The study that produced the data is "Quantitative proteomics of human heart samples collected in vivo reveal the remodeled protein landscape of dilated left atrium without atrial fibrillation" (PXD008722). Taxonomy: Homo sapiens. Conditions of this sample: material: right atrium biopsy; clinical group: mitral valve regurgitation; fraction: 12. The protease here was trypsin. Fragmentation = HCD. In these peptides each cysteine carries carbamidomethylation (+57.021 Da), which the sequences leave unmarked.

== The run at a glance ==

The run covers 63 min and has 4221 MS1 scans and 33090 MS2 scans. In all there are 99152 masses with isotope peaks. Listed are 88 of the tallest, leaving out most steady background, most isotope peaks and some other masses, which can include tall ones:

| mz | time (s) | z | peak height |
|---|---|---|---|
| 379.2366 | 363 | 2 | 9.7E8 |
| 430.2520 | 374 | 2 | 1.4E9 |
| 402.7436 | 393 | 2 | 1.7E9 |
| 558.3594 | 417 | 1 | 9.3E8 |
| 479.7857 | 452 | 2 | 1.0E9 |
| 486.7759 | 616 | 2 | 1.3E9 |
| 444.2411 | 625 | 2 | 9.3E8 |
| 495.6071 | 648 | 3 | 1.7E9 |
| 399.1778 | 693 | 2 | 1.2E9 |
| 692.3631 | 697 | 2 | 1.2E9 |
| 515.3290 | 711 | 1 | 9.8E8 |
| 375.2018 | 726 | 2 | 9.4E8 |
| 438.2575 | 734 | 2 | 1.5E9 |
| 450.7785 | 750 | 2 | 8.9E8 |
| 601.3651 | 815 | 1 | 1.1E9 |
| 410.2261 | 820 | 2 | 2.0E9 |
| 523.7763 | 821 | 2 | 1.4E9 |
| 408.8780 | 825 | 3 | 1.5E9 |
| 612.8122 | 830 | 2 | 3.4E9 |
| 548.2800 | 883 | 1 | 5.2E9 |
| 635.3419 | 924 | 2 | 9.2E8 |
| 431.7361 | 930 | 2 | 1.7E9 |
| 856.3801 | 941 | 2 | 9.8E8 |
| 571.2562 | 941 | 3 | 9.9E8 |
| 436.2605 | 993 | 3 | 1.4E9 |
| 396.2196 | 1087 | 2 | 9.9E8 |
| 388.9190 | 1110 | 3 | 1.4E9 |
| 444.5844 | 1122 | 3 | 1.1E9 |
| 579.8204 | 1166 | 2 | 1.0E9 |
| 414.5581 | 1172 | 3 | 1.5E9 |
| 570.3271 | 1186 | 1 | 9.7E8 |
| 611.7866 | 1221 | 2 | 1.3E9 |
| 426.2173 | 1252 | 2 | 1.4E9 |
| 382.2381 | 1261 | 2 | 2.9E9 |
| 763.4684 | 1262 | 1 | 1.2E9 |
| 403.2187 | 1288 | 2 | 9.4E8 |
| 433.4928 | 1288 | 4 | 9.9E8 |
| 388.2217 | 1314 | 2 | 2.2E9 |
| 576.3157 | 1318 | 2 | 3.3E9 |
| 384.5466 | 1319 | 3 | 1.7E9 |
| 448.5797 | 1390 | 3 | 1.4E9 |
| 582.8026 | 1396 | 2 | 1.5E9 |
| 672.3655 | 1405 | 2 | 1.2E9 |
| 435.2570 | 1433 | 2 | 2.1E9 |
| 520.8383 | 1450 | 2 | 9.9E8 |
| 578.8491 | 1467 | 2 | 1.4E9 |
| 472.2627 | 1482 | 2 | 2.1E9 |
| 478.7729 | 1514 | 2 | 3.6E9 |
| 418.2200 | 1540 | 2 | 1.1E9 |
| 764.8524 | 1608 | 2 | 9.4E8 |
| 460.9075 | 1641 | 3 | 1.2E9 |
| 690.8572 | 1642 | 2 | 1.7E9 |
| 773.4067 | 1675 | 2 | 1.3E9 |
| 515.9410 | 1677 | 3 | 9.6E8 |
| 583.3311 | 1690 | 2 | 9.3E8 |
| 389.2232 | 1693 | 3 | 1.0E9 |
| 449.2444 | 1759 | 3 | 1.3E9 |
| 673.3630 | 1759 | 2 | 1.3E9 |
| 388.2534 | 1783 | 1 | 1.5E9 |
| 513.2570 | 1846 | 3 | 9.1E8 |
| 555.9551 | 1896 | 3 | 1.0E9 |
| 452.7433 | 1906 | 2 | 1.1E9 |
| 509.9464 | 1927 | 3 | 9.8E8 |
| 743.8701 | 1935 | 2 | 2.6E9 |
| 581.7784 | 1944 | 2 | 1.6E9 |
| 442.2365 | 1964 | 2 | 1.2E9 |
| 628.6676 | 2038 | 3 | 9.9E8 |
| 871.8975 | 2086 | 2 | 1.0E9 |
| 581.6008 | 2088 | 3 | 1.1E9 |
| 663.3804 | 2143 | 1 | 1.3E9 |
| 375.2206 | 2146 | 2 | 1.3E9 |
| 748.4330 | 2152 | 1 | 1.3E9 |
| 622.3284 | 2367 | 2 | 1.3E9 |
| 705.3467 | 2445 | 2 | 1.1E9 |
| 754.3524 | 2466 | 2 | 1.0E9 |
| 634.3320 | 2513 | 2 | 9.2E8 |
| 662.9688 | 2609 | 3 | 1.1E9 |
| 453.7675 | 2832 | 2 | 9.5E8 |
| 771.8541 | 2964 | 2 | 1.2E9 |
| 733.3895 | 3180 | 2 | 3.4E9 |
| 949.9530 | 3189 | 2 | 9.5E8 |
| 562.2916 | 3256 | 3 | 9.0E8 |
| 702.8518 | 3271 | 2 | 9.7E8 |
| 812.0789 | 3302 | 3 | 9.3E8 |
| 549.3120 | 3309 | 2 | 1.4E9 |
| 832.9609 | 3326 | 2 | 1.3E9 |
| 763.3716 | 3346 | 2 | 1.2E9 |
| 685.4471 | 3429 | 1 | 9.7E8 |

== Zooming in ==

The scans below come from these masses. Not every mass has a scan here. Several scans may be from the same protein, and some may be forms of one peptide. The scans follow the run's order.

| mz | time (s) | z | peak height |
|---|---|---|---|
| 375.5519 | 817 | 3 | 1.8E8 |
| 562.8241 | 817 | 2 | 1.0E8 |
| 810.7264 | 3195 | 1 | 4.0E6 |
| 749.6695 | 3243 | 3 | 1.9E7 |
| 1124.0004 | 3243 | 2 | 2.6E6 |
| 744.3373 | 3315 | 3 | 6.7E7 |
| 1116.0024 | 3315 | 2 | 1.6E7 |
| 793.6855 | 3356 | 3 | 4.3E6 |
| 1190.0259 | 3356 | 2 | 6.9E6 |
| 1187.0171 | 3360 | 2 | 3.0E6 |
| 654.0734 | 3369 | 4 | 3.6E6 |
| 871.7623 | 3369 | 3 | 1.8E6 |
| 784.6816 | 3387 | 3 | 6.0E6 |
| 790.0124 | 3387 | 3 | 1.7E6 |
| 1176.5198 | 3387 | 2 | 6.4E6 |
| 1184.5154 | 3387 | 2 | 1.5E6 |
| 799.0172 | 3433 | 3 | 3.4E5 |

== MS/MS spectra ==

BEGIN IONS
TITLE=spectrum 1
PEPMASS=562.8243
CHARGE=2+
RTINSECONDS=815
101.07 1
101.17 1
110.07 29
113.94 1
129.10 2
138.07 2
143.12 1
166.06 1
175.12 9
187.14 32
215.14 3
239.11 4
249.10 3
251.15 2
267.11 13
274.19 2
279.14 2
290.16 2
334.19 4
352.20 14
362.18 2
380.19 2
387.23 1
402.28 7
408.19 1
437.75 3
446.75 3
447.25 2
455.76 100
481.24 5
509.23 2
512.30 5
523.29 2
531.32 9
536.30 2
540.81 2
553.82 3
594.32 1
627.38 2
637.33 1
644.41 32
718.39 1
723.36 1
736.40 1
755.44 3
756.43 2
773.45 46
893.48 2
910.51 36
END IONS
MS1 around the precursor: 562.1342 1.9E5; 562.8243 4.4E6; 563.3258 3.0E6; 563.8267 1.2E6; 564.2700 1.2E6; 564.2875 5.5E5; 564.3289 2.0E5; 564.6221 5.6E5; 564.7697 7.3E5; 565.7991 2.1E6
Suggested sequence: TIHELEKVR 0.99
Fragment ions:
455.76	y7++
773.45	y6
910.51	y7
644.41	y5
187.14	a2
110.07	imm H
352.20	b3
267.11	int HE
175.12	y1
531.32	y4
402.28	y3
481.24	b4
512.30	y8++
239.11	int HE-CO
334.19	b3-H2O
755.44	y6-H2O
249.10	int HE-H2O
215.14	b2
553.82	precursor-H2O++
446.75	y7-H2O++
756.43	y6-NH3
447.25	y7-NH3++
274.19	y2
380.19	int IHE
251.15	int IH
509.23	int HELE
893.48	y7-NH3
362.18	int IHE-H2O
627.38	y5-NH3
594.32	b5
723.36	b6
387.23	y6++

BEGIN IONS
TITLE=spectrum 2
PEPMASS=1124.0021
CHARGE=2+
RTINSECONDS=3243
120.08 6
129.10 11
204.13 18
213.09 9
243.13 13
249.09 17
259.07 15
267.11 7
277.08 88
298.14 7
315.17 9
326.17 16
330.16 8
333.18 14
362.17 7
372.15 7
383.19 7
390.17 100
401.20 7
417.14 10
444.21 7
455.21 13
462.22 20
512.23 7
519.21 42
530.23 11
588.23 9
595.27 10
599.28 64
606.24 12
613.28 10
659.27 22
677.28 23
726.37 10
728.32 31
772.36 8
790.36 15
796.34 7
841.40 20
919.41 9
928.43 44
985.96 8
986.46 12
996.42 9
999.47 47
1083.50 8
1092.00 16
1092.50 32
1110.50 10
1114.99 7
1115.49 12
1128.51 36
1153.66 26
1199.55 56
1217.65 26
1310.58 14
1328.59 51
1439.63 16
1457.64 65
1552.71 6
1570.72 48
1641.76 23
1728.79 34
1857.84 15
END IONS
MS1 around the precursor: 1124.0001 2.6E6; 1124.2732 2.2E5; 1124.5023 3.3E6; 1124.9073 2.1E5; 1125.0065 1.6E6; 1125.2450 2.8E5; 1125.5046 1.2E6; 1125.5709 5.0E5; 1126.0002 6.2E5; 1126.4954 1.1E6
Suggested sequence: M(ox)ELQ(deam)SALEEAEASLEHEEGK 0.99
Fragment ions:
390.17	b3
277.08	b2
1457.64	y13
599.28	y5
1199.55	y11
1328.59	y12
1570.72	y14
999.47	y9
928.43	y8
519.21	b4
1128.51	y10
1728.79	y16
1092.50	precursor-CH4SO++ M+1
728.32	y6
677.28	b6
1641.76	y15
659.27	b6-H2O
462.22	y4
841.40	y7
204.13	y2
249.09	a2
326.17	b3-CH4SO
1092.00	precursor-CH4SO++
1439.63	y13-H2O
259.07	b2-H2O
1857.84	y17
790.36	b7
333.18	y3
1310.58	y12-H2O
243.13	int EL
455.21	b4-CH4SO
1115.49	precursor-NH3++
986.46	y18++ M+1
606.24	b5
129.10	y1-H2O
613.28	b6-CH4SO
1110.50	y10-H2O
726.37	b7-CH4SO
315.17	y3-H2O
588.23	b5-H2O
213.09	b2-CH4SO
919.41	b8
772.36	b7-H2O
985.96	y18++
330.16	int LQ(deam)S
444.21	y4-H2O
362.17	a3
401.20	int LQ(deam)SA
267.11	int EH
1114.99	precursor-H2O++
1552.71	y14-H2O

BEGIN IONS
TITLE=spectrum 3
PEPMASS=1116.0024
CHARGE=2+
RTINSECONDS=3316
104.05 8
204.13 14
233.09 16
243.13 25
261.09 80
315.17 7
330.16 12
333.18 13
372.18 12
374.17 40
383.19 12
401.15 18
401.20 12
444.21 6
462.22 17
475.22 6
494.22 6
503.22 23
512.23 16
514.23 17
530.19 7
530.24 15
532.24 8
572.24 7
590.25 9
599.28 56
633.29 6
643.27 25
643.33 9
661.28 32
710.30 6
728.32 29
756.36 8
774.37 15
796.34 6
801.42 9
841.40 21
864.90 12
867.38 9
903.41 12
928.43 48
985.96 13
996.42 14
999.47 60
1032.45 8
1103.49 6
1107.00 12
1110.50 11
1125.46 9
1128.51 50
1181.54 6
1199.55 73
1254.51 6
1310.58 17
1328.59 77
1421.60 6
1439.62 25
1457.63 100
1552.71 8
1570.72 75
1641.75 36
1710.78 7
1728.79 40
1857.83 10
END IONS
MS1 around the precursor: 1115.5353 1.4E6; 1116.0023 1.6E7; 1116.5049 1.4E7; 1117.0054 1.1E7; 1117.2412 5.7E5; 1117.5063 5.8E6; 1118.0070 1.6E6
Compared with scan 2, this peptide measures about 16.00 Da lighter. The peaks in common include that scan's y11, y12, y13, y14, y15, y16, y17 and y18++. Shifted by that mass: that scan's b2 to 261.09, b3 to 374.17, b4 to 503.22, b5 to 590.25, b6 to 661.28.
Suggested sequence: MELQ(deam)SALEEAEASLEHEEGK 0.99
Fragment ions:
1457.63	y13
261.09	b2
1328.59	y12
1570.72	y14
1199.55	y11
999.47	y9
599.28	y5
1128.51	y10
928.43	y8
374.17	b3
1728.79	y16
1641.75	y15
661.28	b6
728.32	y6
1439.62	y13-H2O
643.27	b6-H2O
243.13	int EL
503.22	b4
841.40	y7
1310.58	y12-H2O
462.22	y4
233.09	a2
774.37	b7
204.13	y2
985.96	y18++
333.18	y3
864.90	y16++
330.16	int LQ(deam)S
903.41	b8
372.18	int ELQ(deam)
1107.00	precursor-H2O++
401.20	int LQ(deam)SA
1110.50	y10-H2O
1857.83	y17
590.25	b5
1552.71	y14-H2O
1032.45	b9
104.05	imm M
756.36	b7-H2O
315.17	y3-H2O
572.24	b5-H2O
1710.78	y16-H2O
1181.54	y11-H2O
1103.49	b10
475.22	a4
710.30	y6-H2O
444.21	y4-H2O
633.29	a6

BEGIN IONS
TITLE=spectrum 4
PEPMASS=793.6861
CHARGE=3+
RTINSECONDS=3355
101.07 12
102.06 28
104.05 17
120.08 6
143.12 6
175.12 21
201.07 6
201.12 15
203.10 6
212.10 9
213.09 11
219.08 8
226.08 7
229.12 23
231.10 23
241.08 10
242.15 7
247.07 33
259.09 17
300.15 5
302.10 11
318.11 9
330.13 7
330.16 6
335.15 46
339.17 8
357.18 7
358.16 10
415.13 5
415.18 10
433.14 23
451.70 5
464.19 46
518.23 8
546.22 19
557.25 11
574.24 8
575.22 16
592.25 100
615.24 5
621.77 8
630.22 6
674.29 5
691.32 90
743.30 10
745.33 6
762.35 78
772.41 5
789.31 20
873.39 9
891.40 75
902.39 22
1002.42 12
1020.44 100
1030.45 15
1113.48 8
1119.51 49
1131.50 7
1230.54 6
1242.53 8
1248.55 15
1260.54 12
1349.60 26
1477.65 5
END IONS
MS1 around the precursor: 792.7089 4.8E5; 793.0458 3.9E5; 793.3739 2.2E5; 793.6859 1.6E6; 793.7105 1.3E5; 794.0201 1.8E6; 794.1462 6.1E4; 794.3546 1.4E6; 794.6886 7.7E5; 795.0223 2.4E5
Suggested sequence: MDADLS(fo)QLQTEVEEAVQECR 0.75; or something else 0.25
Fragment ions:
592.25	y4
1020.44	y8
691.32	y5
762.35	y6
891.40	y7
1119.51	y9
464.19	y3
335.15	y2
247.07	b2
102.06	imm E
1349.60	y11
433.14	b4
229.12	int DL
231.10	int TE
902.39	b8
175.12	y1
789.31	b7
546.22	b5
259.09	int EE
104.05	imm M
575.22	y4-NH3
1248.55	y10
201.12	int DL-CO
1030.45	b9
1002.42	y8-H2O
101.07	imm Q
1260.54	b11
213.09	int TE-H2O
302.10	int DAD
241.08	int EE-H2O
415.18	int DADL
358.16	int EVE
873.39	y7-H2O
318.11	b3
574.24	y4-H2O
1242.53	b11-H2O
518.23	a5
219.08	a2
1113.48	b10-H2O
339.17	int LS(fo)Q-H2O
242.15	int QL
330.13	int EEA
1131.50	b10
357.18	int LS(fo)Q
1230.54	y10-H2O
203.10	int TE-CO
745.33	y6-NH3
330.16	int TEV
300.15	int ADL
1477.65	y12
674.29	y5-NH3
415.13	b4-H2O

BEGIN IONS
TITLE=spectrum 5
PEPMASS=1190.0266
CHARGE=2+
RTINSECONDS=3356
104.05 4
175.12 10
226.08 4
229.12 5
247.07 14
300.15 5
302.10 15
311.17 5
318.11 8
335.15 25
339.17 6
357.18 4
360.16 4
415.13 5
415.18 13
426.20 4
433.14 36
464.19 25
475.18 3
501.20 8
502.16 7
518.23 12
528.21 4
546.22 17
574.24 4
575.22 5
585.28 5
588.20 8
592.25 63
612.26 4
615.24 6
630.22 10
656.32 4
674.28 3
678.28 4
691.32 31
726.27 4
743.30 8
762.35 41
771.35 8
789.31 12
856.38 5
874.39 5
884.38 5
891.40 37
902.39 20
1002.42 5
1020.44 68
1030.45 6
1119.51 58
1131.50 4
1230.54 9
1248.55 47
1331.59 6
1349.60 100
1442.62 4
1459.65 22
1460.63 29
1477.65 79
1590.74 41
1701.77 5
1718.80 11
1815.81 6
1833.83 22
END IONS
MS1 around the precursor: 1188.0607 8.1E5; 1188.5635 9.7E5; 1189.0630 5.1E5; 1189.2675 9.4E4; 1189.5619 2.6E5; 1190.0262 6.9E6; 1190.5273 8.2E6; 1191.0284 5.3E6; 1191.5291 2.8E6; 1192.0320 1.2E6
Suggested sequence: MDADLS(fo)QLQTEVEEAVQECR 0.90
Fragment ions:
1349.60	y11
1477.65	y12
1020.44	y8
592.25	y4
1119.51	y9
1248.55	y10
762.35	y6
1590.74	y13
891.40	y7
433.14	b4
691.32	y5
1460.63	y12-NH3
464.19	y3
335.15	y2
1833.83	y15
1459.65	y12-H2O
902.39	b8
546.22	b5
302.10	int DAD
247.07	b2
415.18	int DADL
789.31	b7
518.23	a5
1718.80	y14
175.12	y1
1230.54	y10-H2O
318.11	b3
1030.45	b9
339.17	int LS(fo)Q-H2O
1331.59	y11-H2O
1815.81	y15-H2O
415.13	b4-H2O
575.22	y4-NH3
874.39	a8
1002.42	y8-H2O
300.15	int ADL
1701.77	y14-NH3
229.12	int DL
884.38	b8-H2O
357.18	int LS(fo)Q
528.21	b5-H2O
574.24	y4-H2O
104.05	imm M
1131.50	b10
674.28	y5-NH3

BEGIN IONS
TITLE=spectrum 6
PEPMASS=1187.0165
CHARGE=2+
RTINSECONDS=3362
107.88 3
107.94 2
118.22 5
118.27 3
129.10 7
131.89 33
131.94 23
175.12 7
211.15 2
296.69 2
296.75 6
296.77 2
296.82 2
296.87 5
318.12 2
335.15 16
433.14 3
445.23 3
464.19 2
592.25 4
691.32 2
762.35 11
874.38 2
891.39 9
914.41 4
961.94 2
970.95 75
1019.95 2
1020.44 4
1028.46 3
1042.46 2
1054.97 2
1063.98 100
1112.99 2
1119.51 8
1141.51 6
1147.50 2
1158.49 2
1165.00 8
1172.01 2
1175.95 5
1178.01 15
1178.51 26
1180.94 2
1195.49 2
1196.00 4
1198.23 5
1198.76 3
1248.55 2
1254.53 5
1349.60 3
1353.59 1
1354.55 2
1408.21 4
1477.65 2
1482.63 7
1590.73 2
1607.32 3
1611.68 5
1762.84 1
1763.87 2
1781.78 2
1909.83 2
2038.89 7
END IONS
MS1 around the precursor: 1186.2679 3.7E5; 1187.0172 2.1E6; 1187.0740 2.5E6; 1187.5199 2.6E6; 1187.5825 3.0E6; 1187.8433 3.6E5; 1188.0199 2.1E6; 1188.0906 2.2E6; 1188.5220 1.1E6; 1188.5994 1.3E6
Suggested sequence: no reliable match

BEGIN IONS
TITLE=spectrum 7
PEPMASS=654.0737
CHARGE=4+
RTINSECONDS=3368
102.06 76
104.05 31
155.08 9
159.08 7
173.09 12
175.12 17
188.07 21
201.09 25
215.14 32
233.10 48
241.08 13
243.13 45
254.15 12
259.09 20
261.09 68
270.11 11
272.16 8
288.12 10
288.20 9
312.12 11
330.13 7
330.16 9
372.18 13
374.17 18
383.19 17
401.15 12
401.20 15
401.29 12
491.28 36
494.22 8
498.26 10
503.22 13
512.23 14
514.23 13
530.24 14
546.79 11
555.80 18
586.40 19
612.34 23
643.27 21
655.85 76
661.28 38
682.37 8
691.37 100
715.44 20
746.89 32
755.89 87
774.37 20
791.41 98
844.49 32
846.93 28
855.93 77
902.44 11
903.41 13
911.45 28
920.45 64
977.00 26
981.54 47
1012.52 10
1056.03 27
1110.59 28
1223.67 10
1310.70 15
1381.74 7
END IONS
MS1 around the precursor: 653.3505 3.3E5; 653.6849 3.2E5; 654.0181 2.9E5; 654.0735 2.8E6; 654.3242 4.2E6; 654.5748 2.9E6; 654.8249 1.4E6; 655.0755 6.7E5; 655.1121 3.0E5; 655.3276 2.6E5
Against scan 3, this peptide measures about 382.28 Da heavier. Recurring here: scan 3's b2, b3, b4, b6, b7 and b8. Shifted by that mass: that scan's y2 to 586.40 (y5 here), y3 to 715.44 (y6 here), y4 to 844.49 (y7 here), y5 to 981.54 (y8 here), y6 to 1110.59 (y9 here).
Suggested sequence: MELQ(deam)SALEEAEASLEHEEGKILR 0.99
Fragment ions:
691.37	y12++
791.41	y14++
755.89	y13++
855.93	y15++
655.85	y11++
102.06	imm E
261.09	b2
920.45	y16++
233.10	a2
981.54	y8
243.13	int EL
661.28	b6
491.28	y8++
746.89	y13-H2O++
215.14	int EL-CO
844.49	y7
104.05	imm M
1110.59	y9
846.93	y15-H2O++
911.45	y16-H2O++
1056.03	y19++
977.00	y17++
201.09	int EA
612.34	y10++
643.27	b6-H2O
715.44	y6
774.37	b7
259.09	int EE
586.40	y5
374.17	b3
555.80	y9++
175.12	y1
401.20	int LQ(deam)SA
1310.70	y11
903.41	b8
372.18	int ELQ(deam)
503.22	b4
241.08	int EE-H2O
173.09	int EA-CO
254.15	int SAL-H2O
401.29	y3
546.79	y9-H2O++
312.12	int EEA-H2O
270.11	int Q(deam)SA-H2O
288.12	int Q(deam)SA
1223.67	y10
1012.52	y18++
330.16	int LQ(deam)S
288.20	y2
682.37	y12-H2O++
272.16	int SAL
330.13	int EEA
1381.74	y12
159.08	int SA

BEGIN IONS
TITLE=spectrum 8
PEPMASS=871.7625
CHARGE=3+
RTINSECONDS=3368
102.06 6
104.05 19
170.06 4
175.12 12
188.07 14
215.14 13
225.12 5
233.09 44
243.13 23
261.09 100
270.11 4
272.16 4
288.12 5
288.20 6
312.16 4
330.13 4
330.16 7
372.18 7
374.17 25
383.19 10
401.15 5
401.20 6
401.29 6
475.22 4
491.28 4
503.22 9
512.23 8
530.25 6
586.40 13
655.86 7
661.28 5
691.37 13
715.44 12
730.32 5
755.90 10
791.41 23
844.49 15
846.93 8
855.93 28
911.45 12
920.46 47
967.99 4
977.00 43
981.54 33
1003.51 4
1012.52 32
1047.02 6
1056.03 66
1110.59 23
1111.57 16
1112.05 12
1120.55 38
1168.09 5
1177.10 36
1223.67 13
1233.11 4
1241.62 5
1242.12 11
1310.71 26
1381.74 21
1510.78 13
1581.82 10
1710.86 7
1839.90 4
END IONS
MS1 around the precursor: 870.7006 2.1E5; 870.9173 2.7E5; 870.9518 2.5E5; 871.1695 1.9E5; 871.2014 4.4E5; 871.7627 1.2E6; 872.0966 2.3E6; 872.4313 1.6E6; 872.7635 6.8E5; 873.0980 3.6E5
Same neutral mass as scan 7, at another charge and at about the same time. Shared peaks include that scan's y12++, y13++, y14++, y15++, y16++, y17++, y18++ and y19++.
Suggested sequence: MELQ(deam)SALEEAEASLEHEEGKILR 0.99
Fragment ions:
261.09	b2
1056.03	y19++
920.46	y16++
233.09	a2
977.00	y17++
1120.55	y20++
1177.10	y21++
981.54	y8
1012.52	y18++
855.93	y15++
1310.71	y11
374.17	b3
1110.59	y9
243.13	int EL
791.41	y14++
1381.74	y12
104.05	imm M
844.49	y7
215.14	int EL-CO
1510.78	y13
1223.67	y10
586.40	y5
691.37	y12++
175.12	y1
715.44	y6
1112.05	y20-NH3++
911.45	y16-H2O++
1242.12	y22++ M+1
755.90	y13++
1581.82	y14
503.22	b4
846.93	y15-H2O++
330.16	int LQ(deam)S
655.86	y11++
372.18	int ELQ(deam)
1710.86	y15
1047.02	y19-H2O++
401.20	int LQ(deam)SA
401.29	y3
288.20	y2
102.06	imm E
1241.62	y22++
1168.09	y21-H2O++
225.12	int EL-H2O
288.12	int Q(deam)SA
661.28	b6
1233.11	y22-NH3++
491.28	y8++
967.99	y17-H2O++
1839.90	y16
272.16	int SAL
312.16	int LQ(deam)S-H2O
330.13	int EEA
475.22	a4
1003.51	y18-H2O++
270.11	int Q(deam)SA-H2O

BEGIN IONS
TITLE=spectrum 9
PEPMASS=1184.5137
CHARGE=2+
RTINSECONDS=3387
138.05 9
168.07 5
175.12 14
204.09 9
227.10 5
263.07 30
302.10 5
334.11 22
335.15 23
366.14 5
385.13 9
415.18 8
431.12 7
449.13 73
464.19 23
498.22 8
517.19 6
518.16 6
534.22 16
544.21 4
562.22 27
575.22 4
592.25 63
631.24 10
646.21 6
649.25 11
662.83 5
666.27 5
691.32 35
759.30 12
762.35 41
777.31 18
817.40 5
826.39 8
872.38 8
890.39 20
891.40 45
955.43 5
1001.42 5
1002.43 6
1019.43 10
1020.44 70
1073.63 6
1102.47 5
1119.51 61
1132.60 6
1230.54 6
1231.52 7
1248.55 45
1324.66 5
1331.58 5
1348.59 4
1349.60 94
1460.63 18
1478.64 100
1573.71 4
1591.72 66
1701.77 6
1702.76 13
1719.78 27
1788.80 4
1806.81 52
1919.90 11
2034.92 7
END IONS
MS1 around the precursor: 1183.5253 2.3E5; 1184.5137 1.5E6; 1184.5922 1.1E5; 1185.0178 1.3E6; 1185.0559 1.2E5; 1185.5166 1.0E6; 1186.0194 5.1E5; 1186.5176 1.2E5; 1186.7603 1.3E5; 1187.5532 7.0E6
Relative to scan 5, this peptide measures about 11.03 Da lighter. The peaks in common include that scan's y4, y5, y6, y7, y8, y9, y10 and y11. Shifted by that mass: scan 5's b9 to 1019.43.
Suggested sequence: M(ox)DADLSQLQ(deam)TEVEEAVQECR 0.99
Fragment ions:
1478.64	y12
1349.60	y11
449.13	b4
1020.44	y8
1591.72	y13
592.25	y4
1119.51	y9
1806.81	y15
1248.55	y10
891.40	y7
762.35	y6
691.32	y5
263.07	b2
562.22	b5
1719.78	y14
464.19	y3
335.15	y2
334.11	b3
890.39	b8
777.31	b7
534.22	a5
175.12	y1
1702.76	y14-NH3
759.30	b7-H2O
1919.90	y16
649.25	b6
1019.43	b9
631.24	b6-H2O
385.13	b4-CH4SO
415.18	int DADL
498.22	b5-CH4SO
872.38	b8-H2O
826.39	b8-CH4SO
431.12	b4-H2O
1231.52	b11-H2O
2034.92	y17
1230.54	y10-H2O
1002.43	b9-H2O M+1
1701.77	y14-H2O
302.10	int DAD
1102.47	b10-H2O
955.43	b9-CH4SO
1001.42	b9-H2O
1788.80	y15-H2O
544.21	b5-H2O
1348.59	b12
575.22	y4-NH3
1573.71	y13-H2O

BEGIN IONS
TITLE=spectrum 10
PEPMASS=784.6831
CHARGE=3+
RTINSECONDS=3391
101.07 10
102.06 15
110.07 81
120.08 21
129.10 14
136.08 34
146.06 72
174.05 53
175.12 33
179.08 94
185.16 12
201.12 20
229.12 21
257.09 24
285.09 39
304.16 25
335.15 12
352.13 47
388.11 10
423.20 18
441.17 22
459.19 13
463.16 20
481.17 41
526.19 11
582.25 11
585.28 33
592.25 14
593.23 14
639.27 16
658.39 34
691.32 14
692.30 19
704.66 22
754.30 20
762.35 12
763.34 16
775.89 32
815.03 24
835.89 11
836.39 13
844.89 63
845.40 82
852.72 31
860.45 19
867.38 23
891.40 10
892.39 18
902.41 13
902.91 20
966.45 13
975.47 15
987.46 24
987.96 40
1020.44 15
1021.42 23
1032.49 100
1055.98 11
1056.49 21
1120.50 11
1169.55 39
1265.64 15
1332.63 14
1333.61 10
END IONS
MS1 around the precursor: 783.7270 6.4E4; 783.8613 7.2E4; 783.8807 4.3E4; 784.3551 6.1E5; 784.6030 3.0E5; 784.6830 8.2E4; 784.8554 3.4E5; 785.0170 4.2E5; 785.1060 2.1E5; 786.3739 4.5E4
Suggested sequence: MDADLSQLQTEVEEAVQ(deam)ECR 0.85; or something else 0.15
Fragment ions:
175.12	y1
1021.42	y8
692.30	y5
892.39	y7
763.34	y6
102.06	imm E
593.23	y4
335.15	y2
1120.50	y9
101.07	imm Q

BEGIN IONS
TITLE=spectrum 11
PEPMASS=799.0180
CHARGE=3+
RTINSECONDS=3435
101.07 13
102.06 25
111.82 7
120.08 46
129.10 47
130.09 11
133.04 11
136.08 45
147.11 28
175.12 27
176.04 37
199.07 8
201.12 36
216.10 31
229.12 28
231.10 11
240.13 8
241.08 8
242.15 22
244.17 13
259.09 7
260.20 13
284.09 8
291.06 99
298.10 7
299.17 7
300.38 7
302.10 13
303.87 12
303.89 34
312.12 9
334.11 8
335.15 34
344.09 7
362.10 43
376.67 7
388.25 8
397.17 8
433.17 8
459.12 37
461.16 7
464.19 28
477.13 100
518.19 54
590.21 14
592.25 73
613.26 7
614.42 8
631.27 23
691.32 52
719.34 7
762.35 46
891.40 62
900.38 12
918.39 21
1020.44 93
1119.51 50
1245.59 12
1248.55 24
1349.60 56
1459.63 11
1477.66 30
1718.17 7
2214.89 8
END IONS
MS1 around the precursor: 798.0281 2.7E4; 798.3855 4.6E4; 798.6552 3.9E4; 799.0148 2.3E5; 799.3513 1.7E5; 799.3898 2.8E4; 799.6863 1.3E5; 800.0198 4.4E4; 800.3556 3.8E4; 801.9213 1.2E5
Against scan 5, this peptide measures about 15.99 Da heavier. Shared peaks include scan 5's y5, y6, y7, y8, y9, y10, y11 and y12. Shifted by that mass: that scan's b8 to 918.39.
Suggested sequence: (fo)-M(ox)DADLSQLQTEVEEAVQECR 0.90
Fragment ions:
477.13	b4
291.06	b2
1020.44	y8
592.25	y4
891.40	y7
1349.60	y11
691.32	y5
1119.51	y9
762.35	y6
362.10	b3
176.04	b1
459.12	b4-H2O
201.12	int LS
335.15	y2
216.10	int SQ
1477.66	y12
464.19	y3
229.12	int DL
175.12	y1
102.06	imm E
1248.55	y10
242.15	int QL
918.39	b8
590.21	b5
101.07	imm Q
302.10	int DAD
900.38	b8-H2O
133.04	imm C(cam)
231.10	int TE
1459.63	y12-H2O
241.08	int EE-H2O
334.11	a3
299.17	int AVQ
298.10	b3-CH4SO
259.09	int EE
344.09	b3-H2O

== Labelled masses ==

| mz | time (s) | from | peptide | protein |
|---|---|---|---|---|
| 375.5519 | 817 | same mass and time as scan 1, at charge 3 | TIHELEKVR | MYH7 |
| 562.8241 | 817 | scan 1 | TIHELEKVR | MYH7 |
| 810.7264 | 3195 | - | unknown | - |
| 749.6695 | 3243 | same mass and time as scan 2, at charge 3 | M(ox)ELQ(deam)SALEEAEASLEHEEGK | MYH7 |
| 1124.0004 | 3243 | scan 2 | M(ox)ELQ(deam)SALEEAEASLEHEEGK | MYH7 |
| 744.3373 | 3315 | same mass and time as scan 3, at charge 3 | MELQ(deam)SALEEAEASLEHEEGK | MYH7 |
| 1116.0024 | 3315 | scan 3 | MELQ(deam)SALEEAEASLEHEEGK | MYH7 |
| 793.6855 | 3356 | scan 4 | MDADLS(fo)QLQTEVEEAVQECR (uncertain) | MYH7, if the peptide is right |
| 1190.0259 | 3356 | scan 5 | MDADLS(fo)QLQTEVEEAVQECR | MYH7 |
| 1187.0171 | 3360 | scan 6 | unknown | - |
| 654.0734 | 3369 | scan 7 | MELQ(deam)SALEEAEASLEHEEGKILR | MYH7 |
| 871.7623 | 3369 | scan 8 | MELQ(deam)SALEEAEASLEHEEGKILR | MYH7 |
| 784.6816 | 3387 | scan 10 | MDADLSQLQTEVEEAVQ(deam)ECR | MYH7 |
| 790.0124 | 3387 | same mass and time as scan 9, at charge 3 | M(ox)DADLSQLQ(deam)TEVEEAVQECR | MYH7 |
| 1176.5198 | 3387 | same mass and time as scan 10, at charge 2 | MDADLSQLQTEVEEAVQ(deam)ECR | MYH7 |
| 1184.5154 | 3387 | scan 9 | M(ox)DADLSQLQ(deam)TEVEEAVQECR | MYH7 |
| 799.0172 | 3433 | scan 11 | (fo)-M(ox)DADLSQLQTEVEEAVQECR | MYH7 |

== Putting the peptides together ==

- Scans 1, 2, 3, 5, 7, 8, 9, 10 and 11: 4 peptides of Myosin-7 (MYH7, P12883). These scans cover residues 1522-1530, 1538-1560 and 1730-1749 of its 1935 residues. Scan 4 may belong here too.